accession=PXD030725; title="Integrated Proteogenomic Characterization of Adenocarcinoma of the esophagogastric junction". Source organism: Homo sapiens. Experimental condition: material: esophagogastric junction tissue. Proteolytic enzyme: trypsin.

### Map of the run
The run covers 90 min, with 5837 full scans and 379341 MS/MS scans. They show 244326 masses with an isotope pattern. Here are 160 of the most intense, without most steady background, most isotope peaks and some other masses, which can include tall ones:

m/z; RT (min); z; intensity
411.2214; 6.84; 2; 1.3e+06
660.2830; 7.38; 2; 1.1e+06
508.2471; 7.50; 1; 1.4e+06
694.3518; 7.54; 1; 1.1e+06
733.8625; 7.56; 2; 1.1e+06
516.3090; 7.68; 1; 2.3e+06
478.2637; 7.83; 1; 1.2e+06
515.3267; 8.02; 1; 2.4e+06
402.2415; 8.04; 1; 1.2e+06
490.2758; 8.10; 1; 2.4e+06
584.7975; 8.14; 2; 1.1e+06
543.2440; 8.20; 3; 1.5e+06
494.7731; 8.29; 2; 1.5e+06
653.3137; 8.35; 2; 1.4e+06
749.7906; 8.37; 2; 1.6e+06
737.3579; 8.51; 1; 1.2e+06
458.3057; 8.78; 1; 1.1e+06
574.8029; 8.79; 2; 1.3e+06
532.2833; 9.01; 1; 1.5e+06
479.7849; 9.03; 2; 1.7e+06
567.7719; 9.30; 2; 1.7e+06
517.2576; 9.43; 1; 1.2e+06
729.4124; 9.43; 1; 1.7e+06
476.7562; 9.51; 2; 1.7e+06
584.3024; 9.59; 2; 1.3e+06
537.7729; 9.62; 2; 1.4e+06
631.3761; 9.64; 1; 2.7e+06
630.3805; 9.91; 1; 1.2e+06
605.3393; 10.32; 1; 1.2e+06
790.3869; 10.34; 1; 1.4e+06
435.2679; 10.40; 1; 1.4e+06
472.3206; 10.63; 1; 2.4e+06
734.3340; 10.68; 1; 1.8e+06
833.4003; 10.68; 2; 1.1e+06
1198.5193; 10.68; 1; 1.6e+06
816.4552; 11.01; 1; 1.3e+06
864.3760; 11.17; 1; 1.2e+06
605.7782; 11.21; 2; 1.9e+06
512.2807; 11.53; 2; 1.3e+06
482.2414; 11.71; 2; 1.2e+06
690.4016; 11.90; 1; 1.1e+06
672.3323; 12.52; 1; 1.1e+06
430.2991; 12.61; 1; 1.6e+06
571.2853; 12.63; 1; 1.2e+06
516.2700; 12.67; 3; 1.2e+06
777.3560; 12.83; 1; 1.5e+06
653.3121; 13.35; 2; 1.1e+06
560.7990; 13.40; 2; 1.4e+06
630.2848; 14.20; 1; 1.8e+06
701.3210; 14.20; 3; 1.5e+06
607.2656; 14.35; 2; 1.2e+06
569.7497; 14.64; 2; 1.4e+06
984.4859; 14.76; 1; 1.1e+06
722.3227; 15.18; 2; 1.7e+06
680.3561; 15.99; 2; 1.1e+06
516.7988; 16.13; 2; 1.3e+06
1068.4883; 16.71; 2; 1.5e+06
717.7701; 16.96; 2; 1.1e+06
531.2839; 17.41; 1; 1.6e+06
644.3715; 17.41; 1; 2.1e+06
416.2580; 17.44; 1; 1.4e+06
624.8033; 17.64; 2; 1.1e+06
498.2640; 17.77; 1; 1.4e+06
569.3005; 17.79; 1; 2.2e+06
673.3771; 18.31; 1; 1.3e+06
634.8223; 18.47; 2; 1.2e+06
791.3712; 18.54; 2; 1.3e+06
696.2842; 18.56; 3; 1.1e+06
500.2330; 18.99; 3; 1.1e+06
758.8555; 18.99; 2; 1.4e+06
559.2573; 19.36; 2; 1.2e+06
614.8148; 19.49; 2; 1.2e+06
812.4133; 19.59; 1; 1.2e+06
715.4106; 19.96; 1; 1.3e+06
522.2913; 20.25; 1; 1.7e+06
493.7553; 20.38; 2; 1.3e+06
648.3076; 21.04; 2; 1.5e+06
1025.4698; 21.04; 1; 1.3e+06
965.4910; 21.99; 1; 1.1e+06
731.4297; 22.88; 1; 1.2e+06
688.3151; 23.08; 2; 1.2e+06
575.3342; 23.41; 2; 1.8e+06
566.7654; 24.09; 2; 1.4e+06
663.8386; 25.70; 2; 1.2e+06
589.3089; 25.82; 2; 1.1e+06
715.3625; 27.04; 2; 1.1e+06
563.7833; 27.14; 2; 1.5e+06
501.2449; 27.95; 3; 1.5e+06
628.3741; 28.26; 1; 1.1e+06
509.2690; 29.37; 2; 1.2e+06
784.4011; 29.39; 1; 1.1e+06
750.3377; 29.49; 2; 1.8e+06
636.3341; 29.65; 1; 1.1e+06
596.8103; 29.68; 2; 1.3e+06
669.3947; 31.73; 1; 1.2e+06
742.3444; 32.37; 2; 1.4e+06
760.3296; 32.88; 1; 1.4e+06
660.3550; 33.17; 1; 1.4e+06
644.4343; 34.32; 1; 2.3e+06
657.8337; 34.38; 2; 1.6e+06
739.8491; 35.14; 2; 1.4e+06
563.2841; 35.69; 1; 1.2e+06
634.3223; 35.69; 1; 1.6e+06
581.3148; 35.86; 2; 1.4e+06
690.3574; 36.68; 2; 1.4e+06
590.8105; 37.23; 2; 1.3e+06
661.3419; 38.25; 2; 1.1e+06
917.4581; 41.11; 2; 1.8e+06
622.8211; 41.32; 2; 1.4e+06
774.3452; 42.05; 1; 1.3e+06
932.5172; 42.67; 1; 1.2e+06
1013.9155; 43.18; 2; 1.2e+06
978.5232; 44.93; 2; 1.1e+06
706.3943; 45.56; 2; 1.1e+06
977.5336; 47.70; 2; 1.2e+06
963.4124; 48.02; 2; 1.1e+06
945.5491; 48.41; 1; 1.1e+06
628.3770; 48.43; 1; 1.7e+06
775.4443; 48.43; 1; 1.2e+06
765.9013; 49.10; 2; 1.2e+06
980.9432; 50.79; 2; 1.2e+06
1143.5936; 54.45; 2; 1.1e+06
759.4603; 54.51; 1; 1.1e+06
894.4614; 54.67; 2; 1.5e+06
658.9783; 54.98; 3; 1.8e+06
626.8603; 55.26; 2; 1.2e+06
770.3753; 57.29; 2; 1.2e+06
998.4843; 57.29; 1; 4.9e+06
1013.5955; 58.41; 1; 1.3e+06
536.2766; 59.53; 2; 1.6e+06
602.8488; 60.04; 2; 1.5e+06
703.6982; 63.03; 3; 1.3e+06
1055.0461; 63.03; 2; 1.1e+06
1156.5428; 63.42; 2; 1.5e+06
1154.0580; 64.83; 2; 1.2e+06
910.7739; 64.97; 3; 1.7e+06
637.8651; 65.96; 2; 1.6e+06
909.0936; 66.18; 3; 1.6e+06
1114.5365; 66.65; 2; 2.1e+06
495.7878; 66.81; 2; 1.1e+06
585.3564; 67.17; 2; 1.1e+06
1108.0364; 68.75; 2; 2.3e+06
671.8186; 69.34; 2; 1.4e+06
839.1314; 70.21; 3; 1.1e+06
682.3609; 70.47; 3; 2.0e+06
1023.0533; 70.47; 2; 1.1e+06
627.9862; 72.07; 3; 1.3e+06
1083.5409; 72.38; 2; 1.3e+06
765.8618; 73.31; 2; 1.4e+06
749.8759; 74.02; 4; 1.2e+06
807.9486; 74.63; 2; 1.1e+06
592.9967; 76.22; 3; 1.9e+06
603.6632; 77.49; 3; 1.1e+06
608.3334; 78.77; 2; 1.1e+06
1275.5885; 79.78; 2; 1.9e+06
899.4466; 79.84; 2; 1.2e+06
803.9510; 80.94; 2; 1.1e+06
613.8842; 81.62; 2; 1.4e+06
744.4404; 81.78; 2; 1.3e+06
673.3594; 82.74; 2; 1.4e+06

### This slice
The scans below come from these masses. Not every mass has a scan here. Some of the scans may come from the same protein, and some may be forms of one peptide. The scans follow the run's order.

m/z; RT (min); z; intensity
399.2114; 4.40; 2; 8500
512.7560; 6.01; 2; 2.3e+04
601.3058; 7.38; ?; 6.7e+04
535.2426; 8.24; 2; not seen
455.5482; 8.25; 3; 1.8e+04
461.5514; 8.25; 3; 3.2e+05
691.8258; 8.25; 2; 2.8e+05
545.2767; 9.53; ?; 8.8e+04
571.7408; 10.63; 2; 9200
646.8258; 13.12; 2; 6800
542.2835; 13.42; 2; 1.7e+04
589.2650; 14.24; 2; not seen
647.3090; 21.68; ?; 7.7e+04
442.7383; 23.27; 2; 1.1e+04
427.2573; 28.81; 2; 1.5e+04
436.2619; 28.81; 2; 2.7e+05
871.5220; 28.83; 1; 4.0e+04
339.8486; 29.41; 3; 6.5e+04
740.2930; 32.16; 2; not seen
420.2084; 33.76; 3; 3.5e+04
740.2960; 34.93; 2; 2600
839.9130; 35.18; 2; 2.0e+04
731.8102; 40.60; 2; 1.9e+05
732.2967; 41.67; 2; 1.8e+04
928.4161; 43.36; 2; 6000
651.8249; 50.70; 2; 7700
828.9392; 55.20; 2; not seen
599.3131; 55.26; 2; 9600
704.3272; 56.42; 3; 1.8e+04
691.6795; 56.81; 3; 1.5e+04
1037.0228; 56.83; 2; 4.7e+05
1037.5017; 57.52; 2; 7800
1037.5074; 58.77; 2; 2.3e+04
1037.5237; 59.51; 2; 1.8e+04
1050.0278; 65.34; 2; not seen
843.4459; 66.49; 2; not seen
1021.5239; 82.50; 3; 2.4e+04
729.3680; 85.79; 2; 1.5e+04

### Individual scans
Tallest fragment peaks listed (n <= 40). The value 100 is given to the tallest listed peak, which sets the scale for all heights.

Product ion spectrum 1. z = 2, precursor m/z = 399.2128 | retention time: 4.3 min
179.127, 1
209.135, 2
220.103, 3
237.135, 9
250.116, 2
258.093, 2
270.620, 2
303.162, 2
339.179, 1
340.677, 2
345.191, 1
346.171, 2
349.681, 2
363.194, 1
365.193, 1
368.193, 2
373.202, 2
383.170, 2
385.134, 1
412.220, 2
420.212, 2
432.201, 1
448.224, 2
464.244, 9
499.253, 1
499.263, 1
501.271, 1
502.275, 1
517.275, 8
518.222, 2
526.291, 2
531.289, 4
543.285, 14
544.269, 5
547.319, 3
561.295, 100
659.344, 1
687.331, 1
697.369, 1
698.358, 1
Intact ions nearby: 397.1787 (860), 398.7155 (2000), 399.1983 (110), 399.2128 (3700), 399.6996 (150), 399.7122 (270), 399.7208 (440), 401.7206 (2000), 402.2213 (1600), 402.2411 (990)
Peptide candidates:
1. VHPTSTR (0.99)
Protein: Inositol-3-phosphate synthase 1 (ISYNA1, Q9NPH2)
Fragment ions:
y3	363.194
y4	464.244
y5	561.295
y6	698.358
y6++	349.681
b2	237.135
y3-H2O	345.191
y3-NH3	346.171
y5-H2O	543.285
y5-NH3	544.269
y6-H2O++	340.677

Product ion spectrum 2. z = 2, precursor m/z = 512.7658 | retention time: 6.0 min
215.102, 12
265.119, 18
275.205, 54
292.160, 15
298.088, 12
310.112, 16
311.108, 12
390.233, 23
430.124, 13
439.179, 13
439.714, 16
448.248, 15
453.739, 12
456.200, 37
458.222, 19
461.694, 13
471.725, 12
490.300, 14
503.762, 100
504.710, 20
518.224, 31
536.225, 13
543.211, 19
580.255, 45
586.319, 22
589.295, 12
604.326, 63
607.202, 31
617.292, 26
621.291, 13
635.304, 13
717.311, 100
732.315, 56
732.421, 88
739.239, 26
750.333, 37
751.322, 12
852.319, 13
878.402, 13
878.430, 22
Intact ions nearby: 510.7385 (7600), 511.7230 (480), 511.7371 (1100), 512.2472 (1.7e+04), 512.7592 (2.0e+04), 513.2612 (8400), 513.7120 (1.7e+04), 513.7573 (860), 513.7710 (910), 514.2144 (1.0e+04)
Peptide candidates:
1. EYKDVDKK (0.99)
Protein: Adenylyl cyclase-associated protein 1 (CAP1, Q01518)
Fragment ions:
y2	275.205
y3	390.233
y5	604.326
y6	732.421
y7++	448.248
b4	536.225
b5	635.304
b6	750.333
b7	878.430
b7++	439.714
y5-H2O	586.319
b4-H2O	518.224
b5-H2O	617.292
b6-H2O	732.315
a2	265.119
parent-H2O++	503.762
int. DV	215.102
int. KDVD	458.222
Likely also present: DGHHC[+57.0215]C[+57.0215]LK (2+), giving b3 310.112, y4 580.255, b5 607.202, y5 717.311

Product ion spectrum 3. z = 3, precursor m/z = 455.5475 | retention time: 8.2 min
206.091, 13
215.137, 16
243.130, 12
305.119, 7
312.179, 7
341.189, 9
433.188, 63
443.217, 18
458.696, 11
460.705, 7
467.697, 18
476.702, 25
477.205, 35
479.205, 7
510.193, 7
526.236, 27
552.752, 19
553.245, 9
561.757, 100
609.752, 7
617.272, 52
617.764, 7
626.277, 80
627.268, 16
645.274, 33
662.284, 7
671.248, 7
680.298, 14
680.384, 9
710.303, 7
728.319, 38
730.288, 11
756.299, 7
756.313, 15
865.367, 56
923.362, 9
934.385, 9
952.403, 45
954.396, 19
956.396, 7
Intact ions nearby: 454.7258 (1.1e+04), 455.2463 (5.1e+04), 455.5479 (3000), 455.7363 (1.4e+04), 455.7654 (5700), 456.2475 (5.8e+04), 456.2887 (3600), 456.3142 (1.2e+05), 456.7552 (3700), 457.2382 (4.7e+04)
Peptide candidates:
1. LEAVSHT[-18.0106]SDMHR (0.65)
2. LEAVSHTSD[-18.0106]MHR (0.15)
3. LEAVSHTS[-18.0106]DMHR (0.10)
The site of the modification is ambiguous.
Protein: Adenylyl cyclase-associated protein 1 (CAP1, Q01518)
Fragment ions for the leading candidate:
y2	312.179
y3	443.217
y5	645.274
y6	728.319
y7	865.367
y7++	433.188
y8	952.403
y8++	476.702
y9++	526.236
y10++	561.757
y11++	626.277
b2	243.130
y5-H2O	627.268
y6-H2O	710.303
y8-H2O	934.385
y8-H2O++	467.697
y10-H2O++	552.752
y10-NH3++	553.245
y11-H2O++	617.272
y11-NH3++	617.764
a2	215.137

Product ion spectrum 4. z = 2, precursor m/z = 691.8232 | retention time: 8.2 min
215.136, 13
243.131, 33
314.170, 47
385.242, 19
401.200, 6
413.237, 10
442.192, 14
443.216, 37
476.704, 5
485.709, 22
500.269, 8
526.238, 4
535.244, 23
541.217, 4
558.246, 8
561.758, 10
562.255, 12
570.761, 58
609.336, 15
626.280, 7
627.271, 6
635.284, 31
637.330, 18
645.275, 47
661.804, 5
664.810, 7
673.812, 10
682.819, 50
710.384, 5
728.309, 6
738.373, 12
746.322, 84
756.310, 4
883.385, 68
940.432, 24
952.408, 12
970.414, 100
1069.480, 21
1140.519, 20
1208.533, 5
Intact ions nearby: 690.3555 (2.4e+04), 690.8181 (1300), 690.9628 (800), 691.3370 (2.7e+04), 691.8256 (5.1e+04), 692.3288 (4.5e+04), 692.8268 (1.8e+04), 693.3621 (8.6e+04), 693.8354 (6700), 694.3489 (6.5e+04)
Peptide candidates:
1. LEAVSHTSDMHR (0.99)
Protein: Adenylyl cyclase-associated protein 1 (CAP1, Q01518)
Fragment ions:
y3	443.216
y4	558.246
y5	645.275
y6	746.322
y7	883.385
y7++	442.192
y8	970.414
y8++	485.709
y9	1069.480
y9++	535.244
y10	1140.519
y10++	570.761
y11++	635.284
b2	243.131
b3	314.170
b4	413.237
b5	500.269
b6	637.330
b7	738.373
b9	940.432
b11	1208.533
y4-NH3	541.217
y6-H2O	728.309
y8-H2O	952.408
y8-H2O++	476.704
y9-H2O++	526.238
y10-H2O++	561.758
y10-NH3++	562.255
y11-H2O++	626.280
a2	215.136
a4	385.242
a6	609.336
a7	710.384
parent-H2O++	682.819

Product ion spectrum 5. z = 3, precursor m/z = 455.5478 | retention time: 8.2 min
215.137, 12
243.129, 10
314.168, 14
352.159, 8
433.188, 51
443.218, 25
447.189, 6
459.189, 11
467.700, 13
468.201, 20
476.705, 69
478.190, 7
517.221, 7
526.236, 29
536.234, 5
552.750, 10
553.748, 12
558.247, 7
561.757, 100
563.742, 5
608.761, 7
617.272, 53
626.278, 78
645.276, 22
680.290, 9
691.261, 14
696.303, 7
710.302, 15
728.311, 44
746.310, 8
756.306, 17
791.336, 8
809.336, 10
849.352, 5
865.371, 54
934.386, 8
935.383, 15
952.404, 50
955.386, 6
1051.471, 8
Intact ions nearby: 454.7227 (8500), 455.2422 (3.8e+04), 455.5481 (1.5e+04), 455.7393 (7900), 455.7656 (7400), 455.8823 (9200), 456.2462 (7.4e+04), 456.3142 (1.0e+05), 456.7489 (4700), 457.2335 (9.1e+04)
Against scan 4, the neutral mass is about 18.01 Da lighter. Shared peaks include that scan's b2, b3, y3, y4 and y5. Moved by the same mass, divided by the ion's charge: scan 4's y6 to 728.311, y7 to 865.371, y7++ to 433.188, y8 to 952.404, y8++ to 476.705.
Peptide candidates:
1. LEAVSHT[-18.0106]SDMHR (0.90)
Protein: Adenylyl cyclase-associated protein 1 (CAP1, Q01518)
Fragment ions:
y3	443.218
y4	558.247
y5	645.276
y6	728.311
y7	865.371
y7++	433.188
y8	952.404
y8++	476.705
y9	1051.471
y9++	526.236
y10++	561.757
y11++	626.278
b2	243.129
b3	314.168
y6-H2O	710.302
y8-H2O	934.386
y8-NH3	935.383
y8-H2O++	467.700
y10-H2O++	552.750
y11-H2O++	617.272
a2	215.137

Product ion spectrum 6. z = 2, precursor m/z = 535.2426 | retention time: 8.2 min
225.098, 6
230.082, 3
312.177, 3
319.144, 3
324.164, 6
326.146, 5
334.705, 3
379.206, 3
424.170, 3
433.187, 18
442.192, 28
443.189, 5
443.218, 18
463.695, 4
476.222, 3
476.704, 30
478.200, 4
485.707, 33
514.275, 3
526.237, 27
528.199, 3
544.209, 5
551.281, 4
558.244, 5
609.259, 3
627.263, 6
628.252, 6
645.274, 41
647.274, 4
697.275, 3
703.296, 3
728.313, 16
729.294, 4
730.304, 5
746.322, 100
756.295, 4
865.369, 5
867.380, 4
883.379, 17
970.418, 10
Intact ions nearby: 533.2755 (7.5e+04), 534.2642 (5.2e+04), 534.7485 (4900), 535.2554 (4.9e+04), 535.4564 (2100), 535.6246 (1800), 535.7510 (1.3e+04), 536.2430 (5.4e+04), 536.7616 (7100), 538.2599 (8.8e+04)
Against scan 4, this peptide measures about 313.16 Da lighter. The peaks in common include scan 4's y3, y4, y5, y6, y7, y7++, y8 and y8++. Moved by the same mass: that scan's b6 to 324.164 (b3 here), b9 to 627.263 (b6 here).
Peptide candidates:
1. VSHTSDMHR (0.99)
Protein: Adenylyl cyclase-associated protein 1 (CAP1, Q01518)
Fragment ions:
y2	312.177
y3	443.218
y4	558.244
y5	645.274
y6	746.322
y7	883.379
y7++	442.192
y8	970.418
y8++	485.707
b3	324.164
b6	627.263
y5-NH3	628.252
y6-H2O	728.313
y6-NH3	729.294
y7-H2O	865.369
y7-H2O++	433.187
y8-H2O++	476.704
b6-H2O	609.259
parent-H2O++	526.237
int. SH	225.098
int. SHT	326.146

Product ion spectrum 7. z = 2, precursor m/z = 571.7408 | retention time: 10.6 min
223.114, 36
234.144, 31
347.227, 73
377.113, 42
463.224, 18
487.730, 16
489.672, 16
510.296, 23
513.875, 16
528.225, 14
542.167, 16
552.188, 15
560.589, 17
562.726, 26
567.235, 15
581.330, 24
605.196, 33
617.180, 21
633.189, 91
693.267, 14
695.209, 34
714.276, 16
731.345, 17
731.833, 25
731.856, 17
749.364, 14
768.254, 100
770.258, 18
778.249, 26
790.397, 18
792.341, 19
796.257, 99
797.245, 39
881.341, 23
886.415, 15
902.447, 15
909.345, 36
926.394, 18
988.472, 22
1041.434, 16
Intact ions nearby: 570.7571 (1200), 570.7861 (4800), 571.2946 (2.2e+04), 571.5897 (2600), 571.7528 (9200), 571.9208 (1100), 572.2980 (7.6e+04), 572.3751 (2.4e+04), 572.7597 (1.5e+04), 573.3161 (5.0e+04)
Peptide candidates:
1. TDGC[+47.9847]HAYLSK (0.85)
Protein: Adenylyl cyclase-associated protein 1 (CAP1, Q01518)
Fragment ions:
y2	234.144
y3	347.227
y4	510.296
y5	581.330
y8	926.394
y9	1041.434
b6	633.189
b7	796.257
b8	909.345
b7-H2O	778.249
a6	605.196
a8	881.341

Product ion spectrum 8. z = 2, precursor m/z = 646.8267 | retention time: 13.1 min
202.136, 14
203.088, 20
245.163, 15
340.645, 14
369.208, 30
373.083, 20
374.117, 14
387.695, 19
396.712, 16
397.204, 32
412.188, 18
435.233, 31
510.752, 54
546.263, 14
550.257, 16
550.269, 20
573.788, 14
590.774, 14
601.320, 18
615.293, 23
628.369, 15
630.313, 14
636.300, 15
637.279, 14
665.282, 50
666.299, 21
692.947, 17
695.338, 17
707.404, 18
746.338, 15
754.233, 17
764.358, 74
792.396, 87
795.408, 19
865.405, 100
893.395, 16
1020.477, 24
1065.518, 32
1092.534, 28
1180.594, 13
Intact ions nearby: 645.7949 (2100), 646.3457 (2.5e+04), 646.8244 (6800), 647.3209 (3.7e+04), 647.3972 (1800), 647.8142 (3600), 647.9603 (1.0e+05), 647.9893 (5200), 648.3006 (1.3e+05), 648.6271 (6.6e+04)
Peptide candidates:
1. INSITVDN[+0.9840]C[+57.0215]KK (0.85)
Protein: Adenylyl cyclase-associated protein 1 (CAP1, Q01518)
Fragment ions:
y3	435.233
y4	550.269
y5	665.282
y6	764.358
y7	865.405
y9	1065.518
b6	628.369
b10++	573.788
y6-H2O	746.338

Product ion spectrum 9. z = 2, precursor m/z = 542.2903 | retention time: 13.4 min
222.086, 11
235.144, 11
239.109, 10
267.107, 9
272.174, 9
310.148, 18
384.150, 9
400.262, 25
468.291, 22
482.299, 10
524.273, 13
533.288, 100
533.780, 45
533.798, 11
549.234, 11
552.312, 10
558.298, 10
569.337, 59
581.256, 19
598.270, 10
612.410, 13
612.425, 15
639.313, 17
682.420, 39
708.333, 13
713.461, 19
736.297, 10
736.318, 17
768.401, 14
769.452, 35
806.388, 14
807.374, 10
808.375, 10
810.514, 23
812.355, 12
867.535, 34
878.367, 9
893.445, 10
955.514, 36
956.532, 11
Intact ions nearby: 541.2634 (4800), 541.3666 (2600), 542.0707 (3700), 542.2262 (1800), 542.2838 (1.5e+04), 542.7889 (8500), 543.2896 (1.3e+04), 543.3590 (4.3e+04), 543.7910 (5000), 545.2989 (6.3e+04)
Peptide candidates:
1. QGESITHALK (0.99)
Protein: Adenylyl cyclase-associated protein 1 (CAP1, Q01518)
Fragment ions:
y4	468.291
y5	569.337
y6	682.420
y7	769.452
y9	955.514
y5-NH3	552.312
b4-H2O	384.150
b7-NH3	736.318
parent-H2O++	533.288
parent-NH3++	533.780
int. THA	310.148

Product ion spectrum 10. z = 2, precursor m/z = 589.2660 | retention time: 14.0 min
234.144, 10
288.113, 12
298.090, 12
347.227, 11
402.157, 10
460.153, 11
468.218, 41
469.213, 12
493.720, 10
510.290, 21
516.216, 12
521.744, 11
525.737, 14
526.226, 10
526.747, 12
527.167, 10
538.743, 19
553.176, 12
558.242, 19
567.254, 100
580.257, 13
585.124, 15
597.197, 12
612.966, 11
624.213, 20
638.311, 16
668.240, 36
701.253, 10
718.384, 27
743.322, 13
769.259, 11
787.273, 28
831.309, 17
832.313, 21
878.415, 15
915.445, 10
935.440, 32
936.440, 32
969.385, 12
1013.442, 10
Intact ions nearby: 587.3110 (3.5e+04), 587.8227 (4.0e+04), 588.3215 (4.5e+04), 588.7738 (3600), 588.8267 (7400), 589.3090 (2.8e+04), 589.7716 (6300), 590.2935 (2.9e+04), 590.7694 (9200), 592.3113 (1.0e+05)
Compared with scan 7, the neutral mass is about 35.05 Da heavier. Recurring here: that scan's y2, y3 and y4. Shifted by that mass: that scan's b6 to 668.240, b7 to 831.309.
Peptide candidates:
1. [+26.0157]-TDGC[+57.0215]HAYLSK (0.90)
Protein: Adenylyl cyclase-associated protein 1 (CAP1, Q01518)
Fragment ions:
y2	234.144
y3	347.227
y4	510.290
y6	718.384
y7	878.415
y8	935.440
y8++	468.218
y9++	525.737
b4	460.153
b5	597.197
b6	668.240
b7	831.309
b9++	516.216
parent-H2O++	580.257
y8 M+1	936.440

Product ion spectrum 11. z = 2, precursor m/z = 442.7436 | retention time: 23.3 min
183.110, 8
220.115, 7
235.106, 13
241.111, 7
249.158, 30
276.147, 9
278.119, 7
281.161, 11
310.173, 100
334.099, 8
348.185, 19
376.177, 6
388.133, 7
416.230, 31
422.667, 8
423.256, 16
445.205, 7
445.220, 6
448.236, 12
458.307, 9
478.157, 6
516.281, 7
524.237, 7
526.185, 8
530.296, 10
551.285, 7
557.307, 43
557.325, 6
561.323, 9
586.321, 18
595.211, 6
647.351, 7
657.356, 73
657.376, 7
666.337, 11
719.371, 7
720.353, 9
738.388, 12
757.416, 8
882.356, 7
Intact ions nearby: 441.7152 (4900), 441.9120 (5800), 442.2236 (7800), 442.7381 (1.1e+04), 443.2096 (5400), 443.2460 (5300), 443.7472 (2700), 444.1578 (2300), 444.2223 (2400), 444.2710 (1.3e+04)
Peptide candidates:
1. QVAYIYK (0.90)
Protein: Adenylyl cyclase-associated protein 1 (CAP1, Q01518)
Fragment ions:
y2	310.173
y3	423.256
y4	586.321
y5	657.356
b6	738.388
b3-H2O	281.161
b4-NH3	445.205
b5-H2O	557.307
b6-H2O	720.353
int. AY	235.106

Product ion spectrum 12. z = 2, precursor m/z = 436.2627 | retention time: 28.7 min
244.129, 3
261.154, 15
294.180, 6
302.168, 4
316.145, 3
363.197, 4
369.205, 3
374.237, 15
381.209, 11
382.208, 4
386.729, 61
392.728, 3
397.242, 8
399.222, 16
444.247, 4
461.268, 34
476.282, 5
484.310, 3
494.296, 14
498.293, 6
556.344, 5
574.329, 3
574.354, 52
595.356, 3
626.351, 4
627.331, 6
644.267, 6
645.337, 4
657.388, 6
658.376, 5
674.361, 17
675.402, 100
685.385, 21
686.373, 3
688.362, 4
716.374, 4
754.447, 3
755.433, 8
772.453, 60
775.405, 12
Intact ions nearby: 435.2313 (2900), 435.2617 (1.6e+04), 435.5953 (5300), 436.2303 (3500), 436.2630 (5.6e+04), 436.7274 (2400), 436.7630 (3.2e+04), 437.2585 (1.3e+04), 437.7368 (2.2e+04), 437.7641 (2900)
Peptide candidates:
1. VPTISINK (0.99)
Protein: Adenylyl cyclase-associated protein 1 (CAP1, Q01518) (or a close relative)
Fragment ions:
y2	261.154
y3	374.237
y4	461.268
y5	574.354
y6	675.402
y7	772.453
y7++	386.729
b5	498.293
y2-NH3	244.129
y4-NH3	444.247
y5-H2O	556.344
y6-H2O	657.388
y6-NH3	658.376
y7-H2O	754.447
y7-NH3	755.433
int. TIS	302.168
int. PTIS	399.222
int. PTISIN	626.351

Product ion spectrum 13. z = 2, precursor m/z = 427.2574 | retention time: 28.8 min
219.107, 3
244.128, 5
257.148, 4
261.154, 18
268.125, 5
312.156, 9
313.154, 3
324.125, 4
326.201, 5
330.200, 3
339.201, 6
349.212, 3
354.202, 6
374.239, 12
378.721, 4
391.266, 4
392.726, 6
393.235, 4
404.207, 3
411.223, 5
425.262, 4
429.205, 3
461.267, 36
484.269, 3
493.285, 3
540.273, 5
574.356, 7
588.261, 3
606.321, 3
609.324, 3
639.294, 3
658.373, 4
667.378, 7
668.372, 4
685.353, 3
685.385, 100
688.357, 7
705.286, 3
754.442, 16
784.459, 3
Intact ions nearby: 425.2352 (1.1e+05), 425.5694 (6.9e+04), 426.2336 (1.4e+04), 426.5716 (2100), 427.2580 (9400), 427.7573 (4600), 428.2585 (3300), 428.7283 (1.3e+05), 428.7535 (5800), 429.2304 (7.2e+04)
Compared with scan 12, the neutral mass is about 18.01 Da lighter. Recurring here: that scan's y2, y3, y4 and y5. Shifted by that mass: scan 12's y7 to 754.442.
Peptide candidates:
1. VPT[-18.0106]ISINK (0.80)
Protein: Adenylyl cyclase-associated protein 1 (CAP1, Q01518) (or a close relative), if the peptide is right
Fragment ions:
y2	261.154
y3	374.239
y4	461.267
y5	574.356
y7	754.442
y2-NH3	244.128

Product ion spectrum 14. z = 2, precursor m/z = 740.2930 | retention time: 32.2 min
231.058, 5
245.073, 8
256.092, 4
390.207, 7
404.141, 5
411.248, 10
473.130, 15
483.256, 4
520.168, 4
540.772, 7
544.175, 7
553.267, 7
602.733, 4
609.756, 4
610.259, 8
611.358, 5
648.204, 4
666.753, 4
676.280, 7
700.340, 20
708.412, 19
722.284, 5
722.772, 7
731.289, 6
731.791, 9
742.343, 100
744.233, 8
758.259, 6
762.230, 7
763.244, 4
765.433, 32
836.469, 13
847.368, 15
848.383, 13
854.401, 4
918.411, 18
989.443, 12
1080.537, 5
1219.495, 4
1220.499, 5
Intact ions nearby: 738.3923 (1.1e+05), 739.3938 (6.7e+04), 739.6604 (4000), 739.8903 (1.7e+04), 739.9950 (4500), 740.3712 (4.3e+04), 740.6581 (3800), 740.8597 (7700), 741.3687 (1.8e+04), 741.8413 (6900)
Peptide candidates:
1. EMN[+0.9840]DAAM[+15.9949]FYTNR (0.98)
Protein: Adenylyl cyclase-associated protein 1 (CAP1, Q01518)
Fragment ions:
y3	390.207
y4	553.267
y5	700.340
y6	847.368
y7	918.411
y8	989.443
y10	1219.495
y10++	610.259
y11-H2O++	666.753
b4-H2O	473.130
b5-H2O	544.175
b7-H2O	762.230
parent-H2O++	731.289
parent-NH3++	731.791
y10 M+1	1220.499

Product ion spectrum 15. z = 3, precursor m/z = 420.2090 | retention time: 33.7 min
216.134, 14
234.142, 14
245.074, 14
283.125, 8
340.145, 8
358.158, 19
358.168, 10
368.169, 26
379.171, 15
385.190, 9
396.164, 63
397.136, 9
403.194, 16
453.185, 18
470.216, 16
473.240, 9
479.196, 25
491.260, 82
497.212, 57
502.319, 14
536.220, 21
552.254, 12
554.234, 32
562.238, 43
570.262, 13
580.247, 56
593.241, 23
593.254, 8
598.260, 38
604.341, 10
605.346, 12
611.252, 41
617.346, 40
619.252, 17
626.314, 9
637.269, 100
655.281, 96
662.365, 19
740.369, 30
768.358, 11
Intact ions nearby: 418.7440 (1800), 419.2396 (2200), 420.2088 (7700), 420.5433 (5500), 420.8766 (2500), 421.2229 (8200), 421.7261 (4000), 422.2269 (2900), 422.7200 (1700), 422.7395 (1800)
Peptide candidates:
1. [-18.0106]-EFHTTGLAWSK (0.75)
Protein: Adenylyl cyclase-associated protein 1 (CAP1, Q01518), if the peptide is right
Fragment ions:
y2	234.142
y4	491.260
y5	604.341
b3	396.164
b4	497.212
b5	598.260
b6	655.281
b7	768.358
y2-H2O	216.134
y3-NH3	403.194
y4-H2O	473.240
b4-H2O	479.196
b5-H2O	580.247
b6-H2O	637.269
a3	368.169
a5	570.262
a7	740.369

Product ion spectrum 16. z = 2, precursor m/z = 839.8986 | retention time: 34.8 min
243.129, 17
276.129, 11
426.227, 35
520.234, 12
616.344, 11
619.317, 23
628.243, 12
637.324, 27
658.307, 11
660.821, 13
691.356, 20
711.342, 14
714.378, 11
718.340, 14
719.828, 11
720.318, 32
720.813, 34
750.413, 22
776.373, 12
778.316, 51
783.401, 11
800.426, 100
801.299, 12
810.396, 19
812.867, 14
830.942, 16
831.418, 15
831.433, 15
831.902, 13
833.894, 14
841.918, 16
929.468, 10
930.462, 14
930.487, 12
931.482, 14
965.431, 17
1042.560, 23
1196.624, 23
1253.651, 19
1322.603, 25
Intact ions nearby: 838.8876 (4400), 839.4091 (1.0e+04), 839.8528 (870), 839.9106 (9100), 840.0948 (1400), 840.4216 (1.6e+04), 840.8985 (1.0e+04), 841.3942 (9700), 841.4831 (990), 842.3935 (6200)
Peptide candidates:
1. LEEASGATSAQIEMNK (0.60)
Protein: Myosin-13 (MYH13, Q9UKX3), if the peptide is right
Fragment ions:
b2	243.129
b7	658.307

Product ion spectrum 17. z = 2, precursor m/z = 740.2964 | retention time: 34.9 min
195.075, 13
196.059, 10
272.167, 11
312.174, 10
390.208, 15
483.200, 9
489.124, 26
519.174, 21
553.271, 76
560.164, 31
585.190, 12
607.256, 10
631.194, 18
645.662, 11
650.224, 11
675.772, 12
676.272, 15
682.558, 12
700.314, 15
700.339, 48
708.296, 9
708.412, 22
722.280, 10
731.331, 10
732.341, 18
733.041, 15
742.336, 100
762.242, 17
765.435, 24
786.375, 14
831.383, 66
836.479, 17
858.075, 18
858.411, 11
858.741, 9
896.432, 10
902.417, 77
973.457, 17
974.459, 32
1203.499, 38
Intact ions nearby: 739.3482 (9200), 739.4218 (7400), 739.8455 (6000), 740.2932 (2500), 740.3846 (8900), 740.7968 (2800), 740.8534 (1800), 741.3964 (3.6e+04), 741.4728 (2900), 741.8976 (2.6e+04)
Same precursor as scan 14, but 3 min later. A modification may sit on another residue here, which would move the fragments between the two sites. The peaks in common include scan 14's y3, y4 and y5.
Peptide candidates:
1. EM[+15.9949]N[+0.9840]DAAMFYTNR (0.98)
Protein: Adenylyl cyclase-associated protein 1 (CAP1, Q01518)
Fragment ions:
y3	390.208
y4	553.271
y5	700.339
y6	831.383
y7	902.417
y8	973.457
y10	1203.499
y11++	675.772
b4-H2O	489.124
b5-H2O	560.164
b6-H2O	631.194
b7-H2O	762.242
parent-CH4SO++	708.296
y11++ M+1	676.272

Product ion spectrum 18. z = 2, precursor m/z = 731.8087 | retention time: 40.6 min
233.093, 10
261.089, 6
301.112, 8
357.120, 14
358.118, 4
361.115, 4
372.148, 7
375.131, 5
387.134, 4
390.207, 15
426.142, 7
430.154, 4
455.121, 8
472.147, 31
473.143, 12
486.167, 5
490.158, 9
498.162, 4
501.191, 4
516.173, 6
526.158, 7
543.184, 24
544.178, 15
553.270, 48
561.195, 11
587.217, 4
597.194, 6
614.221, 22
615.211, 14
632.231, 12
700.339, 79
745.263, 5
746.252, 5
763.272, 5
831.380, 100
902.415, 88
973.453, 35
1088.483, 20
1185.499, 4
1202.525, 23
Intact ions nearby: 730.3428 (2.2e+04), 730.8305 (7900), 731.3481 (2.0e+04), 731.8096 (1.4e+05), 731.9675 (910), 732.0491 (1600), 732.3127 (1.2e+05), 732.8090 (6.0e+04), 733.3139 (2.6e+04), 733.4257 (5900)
Compared with scan 14, the neutral mass is about 16.97 Da lighter. Shared peaks include that scan's y3, y4 and y5. Shifted by that mass: scan 14's y10 to 1202.525.
Peptide candidates:
1. EMNDAAMFYTNR (0.99)
Protein: Adenylyl cyclase-associated protein 1 (CAP1, Q01518)
Fragment ions:
y3	390.207
y4	553.270
y5	700.339
y6	831.380
y7	902.415
y8	973.453
y9	1088.483
y10	1202.525
b2	261.089
b3	375.131
b4	490.158
b5	561.195
b6	632.231
b7	763.272
y10-NH3	1185.499
b3-H2O	357.120
b4-H2O	472.147
b5-H2O	543.184
b6-H2O	614.221
b6-NH3	615.211
b7-H2O	745.263
b7-NH3	746.252
a2	233.093
int. NDA	301.112
int. MND	361.115
int. NDAA	372.148

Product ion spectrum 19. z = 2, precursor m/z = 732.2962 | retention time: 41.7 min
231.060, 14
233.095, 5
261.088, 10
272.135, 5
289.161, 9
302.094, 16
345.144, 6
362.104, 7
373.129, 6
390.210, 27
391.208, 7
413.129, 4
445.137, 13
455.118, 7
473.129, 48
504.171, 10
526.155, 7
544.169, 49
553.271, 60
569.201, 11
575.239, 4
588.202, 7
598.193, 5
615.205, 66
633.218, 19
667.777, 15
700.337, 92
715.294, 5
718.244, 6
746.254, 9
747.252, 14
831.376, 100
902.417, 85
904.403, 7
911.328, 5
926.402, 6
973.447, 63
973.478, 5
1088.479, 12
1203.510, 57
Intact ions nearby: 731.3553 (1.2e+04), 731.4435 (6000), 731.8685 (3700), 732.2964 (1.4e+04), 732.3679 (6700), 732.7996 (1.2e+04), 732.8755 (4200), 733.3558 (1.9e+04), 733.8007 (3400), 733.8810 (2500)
Relative to scan 18, this peptide measures about 0.97 Da heavier. Recurring here: that scan's b2, y3, y4, y5, y6, y7, y8 and y9. Shifted by that mass: scan 18's b6 to 633.218, y10 to 1203.510.
Peptide candidates:
1. EMN[+0.9840]DAAMFYTNR (0.99)
Protein: Adenylyl cyclase-associated protein 1 (CAP1, Q01518)
Fragment ions:
y2	289.161
y3	390.210
y4	553.271
y5	700.337
y6	831.376
y7	902.417
y8	973.447
y9	1088.479
y10	1203.510
y11++	667.777
b2	261.088
b6	633.218
b8	911.328
y2-NH3	272.135
b4-H2O	473.129
b5-H2O	544.169
b6-H2O	615.205
b7-H2O	746.254
a2	233.095
int. N[+0.9840]D	231.060

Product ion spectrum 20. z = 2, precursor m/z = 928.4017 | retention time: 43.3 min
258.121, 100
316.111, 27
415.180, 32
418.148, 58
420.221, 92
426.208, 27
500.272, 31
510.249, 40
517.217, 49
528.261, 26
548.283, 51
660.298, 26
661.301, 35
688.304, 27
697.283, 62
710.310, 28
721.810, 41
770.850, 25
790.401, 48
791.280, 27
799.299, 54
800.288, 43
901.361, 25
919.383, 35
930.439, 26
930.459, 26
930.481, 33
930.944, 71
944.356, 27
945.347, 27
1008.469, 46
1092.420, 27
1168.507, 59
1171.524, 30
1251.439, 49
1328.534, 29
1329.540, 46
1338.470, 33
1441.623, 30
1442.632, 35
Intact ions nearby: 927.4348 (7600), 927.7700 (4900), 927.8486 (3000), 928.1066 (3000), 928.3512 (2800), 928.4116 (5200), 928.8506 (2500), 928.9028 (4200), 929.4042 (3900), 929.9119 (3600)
Peptide candidates:
1. EDAVLC[+57.0215]C[+57.0215]SMELQSTGR (0.99)
Protein: CBP80/20-dependent translation initiation factor (CTIF, O43310)
Fragment ions:
y4	420.221
y5	548.283
y7	790.401
y9	1008.469
y10	1168.507
y11	1328.534
y12	1441.623
y13++	770.850
b3	316.111
b4	415.180
b5	528.261
b6	688.304
b5-H2O	510.249
a5	500.272
a6	660.298
parent-H2O++	919.383
y11 M+1	1329.540
y12 M+1	1442.632

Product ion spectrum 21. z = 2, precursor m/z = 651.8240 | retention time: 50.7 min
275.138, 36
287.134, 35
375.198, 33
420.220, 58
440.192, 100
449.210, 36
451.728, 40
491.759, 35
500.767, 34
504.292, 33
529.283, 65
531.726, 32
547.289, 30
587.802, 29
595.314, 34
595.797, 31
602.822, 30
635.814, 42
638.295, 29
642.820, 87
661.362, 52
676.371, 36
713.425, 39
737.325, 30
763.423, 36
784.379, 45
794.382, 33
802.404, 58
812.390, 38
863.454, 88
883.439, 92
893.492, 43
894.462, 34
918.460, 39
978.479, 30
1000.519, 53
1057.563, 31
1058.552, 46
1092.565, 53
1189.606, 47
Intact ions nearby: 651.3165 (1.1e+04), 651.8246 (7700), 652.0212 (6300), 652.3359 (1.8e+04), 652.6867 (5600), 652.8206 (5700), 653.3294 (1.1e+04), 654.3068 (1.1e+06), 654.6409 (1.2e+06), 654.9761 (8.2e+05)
Peptide candidates:
1. [+26.0157]-EFHTTGLAWSK (0.80)
Protein: Adenylyl cyclase-associated protein 1 (CAP1, Q01518), if the peptide is right
Fragment ions:
y3	420.220
y6	661.362
y8	863.454
y9	1000.519
y9++	500.767
b3	440.192
b7	812.390
b8	883.439
y9-H2O++	491.759
b7-H2O	794.382
a2	275.138
parent-H2O++	642.820

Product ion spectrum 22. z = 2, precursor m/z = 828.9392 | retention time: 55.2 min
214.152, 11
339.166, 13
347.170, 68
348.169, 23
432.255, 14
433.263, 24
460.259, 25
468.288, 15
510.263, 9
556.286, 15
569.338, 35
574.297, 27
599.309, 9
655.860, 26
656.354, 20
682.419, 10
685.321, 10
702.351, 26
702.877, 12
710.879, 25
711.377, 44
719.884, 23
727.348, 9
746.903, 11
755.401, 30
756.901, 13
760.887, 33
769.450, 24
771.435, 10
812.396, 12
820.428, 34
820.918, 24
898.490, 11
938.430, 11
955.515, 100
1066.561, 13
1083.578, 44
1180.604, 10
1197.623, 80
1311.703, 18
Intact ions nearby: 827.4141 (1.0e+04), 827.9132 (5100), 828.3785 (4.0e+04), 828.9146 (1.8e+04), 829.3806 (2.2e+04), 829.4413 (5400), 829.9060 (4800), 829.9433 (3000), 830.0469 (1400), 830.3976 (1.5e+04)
Relative to scan 9, this peptide measures about 573.30 Da heavier. Recurring here: that scan's y4, y5, y6, y7 and y9.
Peptide candidates:
1. FAQINQGESITHALK (0.99)
Protein: Adenylyl cyclase-associated protein 1 (CAP1, Q01518)
Fragment ions:
y4	468.288
y5	569.338
y6	682.419
y7	769.450
y8	898.490
y9	955.515
y10	1083.578
y11	1197.623
y11++	599.309
y12++	655.860
y13++	719.884
y14++	755.401
b3	347.170
b4	460.259
b5	574.297
b6	702.351
y10-NH3	1066.561
y11-NH3	1180.604
y13-H2O++	710.879
y13-NH3++	711.377
y14-NH3++	746.903
b5-H2O	556.286
b6-NH3	685.321
a4	432.255
parent-NH3++	820.428

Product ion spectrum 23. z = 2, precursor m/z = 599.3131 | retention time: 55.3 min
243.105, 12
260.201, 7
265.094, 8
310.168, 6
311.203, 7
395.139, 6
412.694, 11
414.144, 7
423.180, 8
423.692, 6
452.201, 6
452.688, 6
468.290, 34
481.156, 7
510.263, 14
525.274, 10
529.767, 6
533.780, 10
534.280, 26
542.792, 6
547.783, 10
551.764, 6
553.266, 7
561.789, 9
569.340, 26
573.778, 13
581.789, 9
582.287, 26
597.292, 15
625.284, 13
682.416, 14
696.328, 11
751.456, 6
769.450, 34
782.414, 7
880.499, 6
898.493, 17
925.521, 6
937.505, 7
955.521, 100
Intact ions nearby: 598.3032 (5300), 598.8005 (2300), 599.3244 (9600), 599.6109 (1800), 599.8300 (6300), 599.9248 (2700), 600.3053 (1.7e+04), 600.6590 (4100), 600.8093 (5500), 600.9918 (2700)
Compared with scan 9, this peptide measures about 114.05 Da heavier. The peaks in common include scan 9's y4, y5, y6, y7 and y9.
Peptide candidates:
1. NQGESITHALK (0.99)
Protein: Adenylyl cyclase-associated protein 1 (CAP1, Q01518)
Fragment ions:
y2	260.201
y4	468.290
y5	569.340
y6	682.416
y7	769.450
y8	898.493
y9	955.521
b2	243.105
y7-H2O	751.456
y8-H2O	880.499
y9-H2O	937.505
y10-NH3++	533.780

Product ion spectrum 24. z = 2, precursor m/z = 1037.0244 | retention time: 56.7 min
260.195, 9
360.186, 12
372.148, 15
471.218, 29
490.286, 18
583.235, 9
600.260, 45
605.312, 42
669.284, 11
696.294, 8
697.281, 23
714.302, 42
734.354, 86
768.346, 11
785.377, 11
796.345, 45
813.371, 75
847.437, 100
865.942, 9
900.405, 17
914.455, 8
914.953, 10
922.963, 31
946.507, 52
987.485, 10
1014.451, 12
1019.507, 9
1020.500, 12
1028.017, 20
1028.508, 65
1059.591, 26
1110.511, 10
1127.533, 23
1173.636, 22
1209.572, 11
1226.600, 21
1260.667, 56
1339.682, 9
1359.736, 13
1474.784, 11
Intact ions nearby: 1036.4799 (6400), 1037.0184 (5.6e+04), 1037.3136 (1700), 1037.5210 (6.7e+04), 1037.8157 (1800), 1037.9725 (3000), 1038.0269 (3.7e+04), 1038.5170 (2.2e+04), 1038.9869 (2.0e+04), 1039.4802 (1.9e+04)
Peptide candidates:
1. VENQENVSNLVIEDTELK (0.99)
Protein: Adenylyl cyclase-associated protein 1 (CAP1, Q01518)
Fragment ions:
y2	260.195
y4	490.286
y5	605.312
y6	734.354
y7	847.437
y8	946.507
y9	1059.591
y10	1173.636
y11	1260.667
y12	1359.736
y15++	865.942
y16++	922.963
y17++	987.485
b4	471.218
b5	600.260
b6	714.302
b7	813.371
b8	900.405
b9	1014.451
b10	1127.533
b11	1226.600
b12	1339.682
y16-NH3++	914.455
b5-NH3	583.235
b6-H2O	696.294
b6-NH3	697.281
b7-NH3	796.345
b10-NH3	1110.511
b11-NH3	1209.572
a7	785.377
parent-H2O++	1028.017
parent-NH3++	1028.508
int. ENQ	372.148
y16-NH3++ M+1	914.953

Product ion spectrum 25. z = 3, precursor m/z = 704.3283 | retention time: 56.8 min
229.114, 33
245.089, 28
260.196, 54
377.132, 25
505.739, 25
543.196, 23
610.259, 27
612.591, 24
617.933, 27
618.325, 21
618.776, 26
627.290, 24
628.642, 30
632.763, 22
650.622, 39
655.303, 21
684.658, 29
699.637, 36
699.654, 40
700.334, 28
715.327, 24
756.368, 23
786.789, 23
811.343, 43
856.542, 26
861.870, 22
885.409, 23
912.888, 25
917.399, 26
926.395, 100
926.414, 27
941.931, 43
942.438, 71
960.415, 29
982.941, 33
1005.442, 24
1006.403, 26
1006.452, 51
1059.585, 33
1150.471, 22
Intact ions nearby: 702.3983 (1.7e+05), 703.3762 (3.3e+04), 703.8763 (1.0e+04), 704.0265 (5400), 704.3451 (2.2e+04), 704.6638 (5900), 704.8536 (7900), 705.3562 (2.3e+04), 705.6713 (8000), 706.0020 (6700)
Peptide candidates: not identified

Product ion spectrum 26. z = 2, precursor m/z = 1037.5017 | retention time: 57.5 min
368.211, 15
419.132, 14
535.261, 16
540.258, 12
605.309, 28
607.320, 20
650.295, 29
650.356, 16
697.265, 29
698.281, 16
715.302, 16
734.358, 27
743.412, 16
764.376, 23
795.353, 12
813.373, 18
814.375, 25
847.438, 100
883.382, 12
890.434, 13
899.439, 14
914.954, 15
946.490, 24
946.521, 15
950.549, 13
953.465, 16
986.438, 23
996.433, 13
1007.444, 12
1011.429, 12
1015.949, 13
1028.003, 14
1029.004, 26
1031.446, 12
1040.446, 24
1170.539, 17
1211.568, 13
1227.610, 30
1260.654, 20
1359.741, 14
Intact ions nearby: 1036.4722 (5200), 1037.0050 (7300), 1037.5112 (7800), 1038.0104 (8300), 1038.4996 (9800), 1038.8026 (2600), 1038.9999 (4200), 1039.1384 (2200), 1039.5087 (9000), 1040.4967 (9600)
Peptide candidates:
1. VENQENVSNLVIEDTELK with an M+1 precursor (0.55)
2. VENQEN[+0.9840]VSNLVIEDTELK (0.20)
3. VEN[+0.9840]QENVSNLVIEDTELK (0.05)
Protein: Adenylyl cyclase-associated protein 1 (CAP1, Q01518), if the peptide is right
Fragment ions for the leading candidate:
y5	605.309
y6	734.358
y7	847.438
y8	946.521
y11	1260.654
y12	1359.741
b7	813.373
b7-H2O	795.353
b8-NH3	883.382
b9-H2O	996.433
parent-H2O++	1028.003
b7 M+1	814.375

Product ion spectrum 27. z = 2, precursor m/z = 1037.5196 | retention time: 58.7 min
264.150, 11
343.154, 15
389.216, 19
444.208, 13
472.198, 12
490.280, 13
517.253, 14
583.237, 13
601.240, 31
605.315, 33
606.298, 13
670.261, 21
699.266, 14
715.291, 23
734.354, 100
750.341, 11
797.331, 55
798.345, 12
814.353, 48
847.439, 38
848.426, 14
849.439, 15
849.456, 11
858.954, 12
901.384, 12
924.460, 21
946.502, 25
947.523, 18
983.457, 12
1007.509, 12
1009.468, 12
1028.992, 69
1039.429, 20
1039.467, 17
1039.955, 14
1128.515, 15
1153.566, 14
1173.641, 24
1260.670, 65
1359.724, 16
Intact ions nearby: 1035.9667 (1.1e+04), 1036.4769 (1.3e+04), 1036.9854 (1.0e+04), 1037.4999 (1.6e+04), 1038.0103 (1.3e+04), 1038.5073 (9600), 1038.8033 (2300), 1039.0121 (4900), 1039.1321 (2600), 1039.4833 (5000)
Against scan 24, the neutral mass is about 0.99 Da heavier. Recurring here: that scan's y4, y5, y6, y7, y8, y10, y11 and y12. Moved by the same mass: that scan's b4 to 472.198, b5 to 601.240, b6 to 715.291, b7 to 814.353, b8 to 901.384.
Peptide candidates:
1. VENQ[+0.9840]ENVSNLVIEDTELK (0.70)
2. VEN[+0.9840]QENVSNLVIEDTELK (0.25)
The site of the modification is ambiguous.
Protein: Adenylyl cyclase-associated protein 1 (CAP1, Q01518)
Fragment ions for the leading candidate:
y4	490.280
y5	605.315
y6	734.354
y7	847.439
y8	946.502
y10	1173.641
y11	1260.670
y12	1359.724
b4	472.198
b5	601.240
b6	715.291
b7	814.353
b8	901.384
b10	1128.515
b5-H2O	583.237
b7-NH3	797.331
a4	444.208
parent-NH3++	1028.992

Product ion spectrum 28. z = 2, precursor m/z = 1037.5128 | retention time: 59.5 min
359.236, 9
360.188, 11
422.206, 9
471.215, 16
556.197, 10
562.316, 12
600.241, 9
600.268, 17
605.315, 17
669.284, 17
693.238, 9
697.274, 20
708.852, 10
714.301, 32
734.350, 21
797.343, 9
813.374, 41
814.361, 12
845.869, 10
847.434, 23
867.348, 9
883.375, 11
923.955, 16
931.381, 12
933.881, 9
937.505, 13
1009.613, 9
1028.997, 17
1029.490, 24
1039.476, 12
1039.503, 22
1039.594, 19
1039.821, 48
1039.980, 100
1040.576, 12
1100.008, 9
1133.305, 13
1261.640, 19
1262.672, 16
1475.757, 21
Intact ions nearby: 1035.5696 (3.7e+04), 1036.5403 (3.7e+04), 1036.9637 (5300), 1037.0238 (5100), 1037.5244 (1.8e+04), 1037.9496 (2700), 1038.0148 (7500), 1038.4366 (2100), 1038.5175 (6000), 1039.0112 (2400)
Relative to scan 24, the neutral mass is about 0.98 Da heavier. The peaks in common include scan 24's b4, b6, b7, y5, y6 and y7. Shifted by that mass: that scan's y11 to 1261.640.
Peptide candidates:
1. VENQENVSN[+0.9840]LVIEDTELK (0.80)
Protein: Adenylyl cyclase-associated protein 1 (CAP1, Q01518), if the peptide is right
Fragment ions:
y5	605.315
y6	734.350
y7	847.434
y11	1261.640
b4	471.215
b6	714.301
b7	813.374
b6-NH3	697.274
b8-NH3	883.375
parent-NH3++	1028.997
parent-NH3++ M+1	1029.490

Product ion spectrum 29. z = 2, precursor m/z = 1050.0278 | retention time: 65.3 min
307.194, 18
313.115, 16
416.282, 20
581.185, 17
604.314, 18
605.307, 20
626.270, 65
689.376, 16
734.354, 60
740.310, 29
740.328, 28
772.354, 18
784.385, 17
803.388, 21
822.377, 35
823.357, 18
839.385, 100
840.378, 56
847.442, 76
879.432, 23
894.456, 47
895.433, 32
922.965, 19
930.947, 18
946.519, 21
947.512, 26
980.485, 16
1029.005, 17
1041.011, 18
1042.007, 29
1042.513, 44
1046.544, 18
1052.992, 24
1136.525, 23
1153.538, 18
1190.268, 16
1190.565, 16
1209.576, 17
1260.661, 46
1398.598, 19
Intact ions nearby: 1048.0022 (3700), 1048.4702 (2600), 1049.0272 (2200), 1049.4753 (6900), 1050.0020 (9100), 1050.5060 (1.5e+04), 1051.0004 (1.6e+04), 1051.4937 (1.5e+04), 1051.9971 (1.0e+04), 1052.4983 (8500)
Peptide candidates:
1. [+26.0157]-VENQENVSNLVIEDTELK (0.35)
Protein: Adenylyl cyclase-associated protein 1 (CAP1, Q01518), if the peptide is right
Fragment ions:
y5	605.307
y6	734.354
y7	847.442
y8	946.519
y11	1260.661
y16++	922.965
b5	626.270
b6	740.328
b7	839.385
b10	1153.538
b7-NH3	822.377
b10-NH3	1136.525
parent-H2O++	1041.011

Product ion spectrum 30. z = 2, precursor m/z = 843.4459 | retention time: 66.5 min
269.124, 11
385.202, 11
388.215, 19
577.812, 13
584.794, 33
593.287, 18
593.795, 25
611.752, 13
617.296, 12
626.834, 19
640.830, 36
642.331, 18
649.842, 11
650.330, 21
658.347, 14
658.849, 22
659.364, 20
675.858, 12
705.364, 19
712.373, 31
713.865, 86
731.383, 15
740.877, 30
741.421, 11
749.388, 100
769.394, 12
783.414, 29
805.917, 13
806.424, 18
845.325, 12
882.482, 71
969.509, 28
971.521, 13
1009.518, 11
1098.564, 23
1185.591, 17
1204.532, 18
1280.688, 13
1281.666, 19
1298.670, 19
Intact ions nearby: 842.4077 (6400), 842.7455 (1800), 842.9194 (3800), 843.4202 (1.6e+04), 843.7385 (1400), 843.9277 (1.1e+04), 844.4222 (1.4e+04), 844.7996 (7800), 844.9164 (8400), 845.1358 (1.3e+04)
Peptide candidates:
1. LFNHLSAVSESIQALG (0.99)
Protein: Adenylyl cyclase-associated protein 1 (CAP1, Q01518)
Fragment ions:
y4	388.215
b6	712.373
b7	783.414
b8	882.482
b9	969.509
b10	1098.564
b11	1185.591
b11++	593.287
b12	1298.670
b12++	649.842
b13++	713.865
b14++	749.388
b15++	805.917
b11-NH3++	584.794
b12-H2O	1280.688
b12-NH3	1281.666
b12-H2O++	640.830
b13-NH3++	705.364
b14-NH3++	740.877
b15++ M+1	806.424

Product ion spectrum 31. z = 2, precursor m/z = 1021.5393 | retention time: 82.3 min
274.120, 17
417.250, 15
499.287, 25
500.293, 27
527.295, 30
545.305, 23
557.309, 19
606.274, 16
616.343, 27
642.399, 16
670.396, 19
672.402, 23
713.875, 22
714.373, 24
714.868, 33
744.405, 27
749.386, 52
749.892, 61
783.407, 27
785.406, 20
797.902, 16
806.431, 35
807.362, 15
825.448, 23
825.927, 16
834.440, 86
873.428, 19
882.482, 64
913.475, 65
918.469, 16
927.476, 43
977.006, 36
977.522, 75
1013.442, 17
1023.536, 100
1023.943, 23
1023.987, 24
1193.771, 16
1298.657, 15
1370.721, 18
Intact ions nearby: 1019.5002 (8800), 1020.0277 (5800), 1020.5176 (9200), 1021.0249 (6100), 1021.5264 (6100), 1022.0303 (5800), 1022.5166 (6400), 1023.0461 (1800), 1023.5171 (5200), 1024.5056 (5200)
Relative to scan 30, this peptide measures about 356.19 Da heavier. Recurring here: scan 30's b7, b8, b12, b13++ and b14++. Shifted by that mass: that scan's y4 to 744.405 (y7 here).
Peptide candidates:
1. LFNHLSAVSESIQALGWVA (0.90)
Protein: Adenylyl cyclase-associated protein 1 (CAP1, Q01518)
Fragment ions:
y5	545.305
y6	616.343
y7	744.405
b7	783.407
b8	882.482
b12	1298.657
b13++	713.875
b14++	749.386
b16++	834.440
b17++	927.476
b18++	977.006
b16-H2O++	825.448
b16-NH3++	825.927
b17-H2O++	918.469
b13++ M+1	714.373
b13++ M+2	714.868
b14++ M+1	749.892

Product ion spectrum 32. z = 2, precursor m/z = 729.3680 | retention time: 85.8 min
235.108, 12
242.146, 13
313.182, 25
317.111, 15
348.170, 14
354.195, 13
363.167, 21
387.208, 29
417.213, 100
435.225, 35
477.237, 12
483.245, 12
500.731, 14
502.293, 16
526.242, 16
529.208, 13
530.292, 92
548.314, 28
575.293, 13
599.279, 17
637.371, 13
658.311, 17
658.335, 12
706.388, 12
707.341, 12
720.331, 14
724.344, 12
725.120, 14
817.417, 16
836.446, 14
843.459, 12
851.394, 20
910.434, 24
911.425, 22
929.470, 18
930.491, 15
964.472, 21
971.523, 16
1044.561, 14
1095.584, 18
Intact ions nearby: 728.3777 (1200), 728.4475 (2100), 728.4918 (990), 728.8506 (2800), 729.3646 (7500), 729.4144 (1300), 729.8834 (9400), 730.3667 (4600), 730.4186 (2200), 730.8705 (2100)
Peptide candidates:
1. AYLSIWTELQAY (0.80)
Protein: Adenylyl cyclase-associated protein 1 (CAP1, Q01518), if the peptide is right
Fragment ions:
y6	724.344
y7	910.434
b2	235.108
b4	435.225
b5	548.314
b8	964.472
y3-H2O	363.167
y4-NH3	477.237
b4-H2O	417.213
b5-H2O	530.292
b7-H2O	817.417

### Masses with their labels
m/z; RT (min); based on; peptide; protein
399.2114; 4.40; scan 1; VHPTSTR; ISYNA1
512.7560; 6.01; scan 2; EYKDVDKK; CAP1
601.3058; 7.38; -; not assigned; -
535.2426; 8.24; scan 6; VSHTSDMHR; CAP1
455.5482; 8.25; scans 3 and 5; LEAVSHT[-18.0106]SDMHR; CAP1
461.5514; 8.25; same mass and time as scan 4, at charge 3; LEAVSHTSDMHR; CAP1
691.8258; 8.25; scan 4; LEAVSHTSDMHR; CAP1
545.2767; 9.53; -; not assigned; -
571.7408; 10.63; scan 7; TDGC[+47.9847]HAYLSK; CAP1
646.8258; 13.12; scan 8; INSITVDN[+0.9840]C[+57.0215]KK; CAP1
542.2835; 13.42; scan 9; QGESITHALK; CAP1
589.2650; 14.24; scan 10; [+26.0157]-TDGC[+57.0215]HAYLSK; CAP1
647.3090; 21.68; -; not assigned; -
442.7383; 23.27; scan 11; QVAYIYK; CAP1
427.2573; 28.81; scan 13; VPT[-18.0106]ISINK (uncertain); CAP1 (or a close relative), if the peptide is right
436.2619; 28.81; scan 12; VPTISINK; CAP1 (or a close relative)
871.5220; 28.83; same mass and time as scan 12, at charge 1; VPTISINK; CAP1 (or a close relative)
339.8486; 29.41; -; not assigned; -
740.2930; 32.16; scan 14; EMN[+0.9840]DAAM[+15.9949]FYTNR; CAP1
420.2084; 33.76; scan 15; [-18.0106]-EFHTTGLAWSK (uncertain); CAP1, if the peptide is right
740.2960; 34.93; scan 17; EM[+15.9949]N[+0.9840]DAAMFYTNR; CAP1
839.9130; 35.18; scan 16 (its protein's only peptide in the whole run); LEEASGATSAQIEMNK (uncertain); MYH13, if the peptide is right (rests on one peptide)
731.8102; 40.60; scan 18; EMNDAAMFYTNR; CAP1
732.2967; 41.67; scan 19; EMN[+0.9840]DAAMFYTNR; CAP1
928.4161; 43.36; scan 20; EDAVLC[+57.0215]C[+57.0215]SMELQSTGR; CTIF
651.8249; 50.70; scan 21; [+26.0157]-EFHTTGLAWSK (uncertain); CAP1, if the peptide is right
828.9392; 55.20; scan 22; FAQINQGESITHALK; CAP1
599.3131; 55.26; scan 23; NQGESITHALK; CAP1
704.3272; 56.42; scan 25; not assigned; -
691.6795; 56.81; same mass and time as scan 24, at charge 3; VENQENVSNLVIEDTELK; CAP1
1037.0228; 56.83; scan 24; VENQENVSNLVIEDTELK; CAP1
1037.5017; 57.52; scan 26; VENQENVSNLVIEDTELK with an M+1 precursor (uncertain); CAP1, if the peptide is right
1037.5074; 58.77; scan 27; VENQ[+0.9840]ENVSNLVIEDTELK (site uncertain); CAP1
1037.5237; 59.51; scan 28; VENQENVSN[+0.9840]LVIEDTELK (uncertain); CAP1, if the peptide is right
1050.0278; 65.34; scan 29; [+26.0157]-VENQENVSNLVIEDTELK (only a guess); CAP1, if the peptide is right
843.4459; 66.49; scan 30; LFNHLSAVSESIQALG; CAP1
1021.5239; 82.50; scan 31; LFNHLSAVSESIQALGWVA; CAP1
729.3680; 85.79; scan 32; AYLSIWTELQAY (uncertain); CAP1, if the peptide is right

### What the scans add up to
- Scans 2, 3, 4, 5, 6, 7, 8, 9, 10, 11, 12, 14, 17, 18, 19, 22, 23, 24, 27, 30 and 31: 14 peptides of Adenylyl cyclase-associated protein 1 (CAP1, Q01518). These scans cover residues 18-29, 127-145, 156-167, 171-178, 258-272, 331-355, 367-377 and 405-422 of its 475 residues. 1 of the peptides could also come from a close relative. Scans 13, 15, 21, 26, 28, 29 and 32 may belong here too.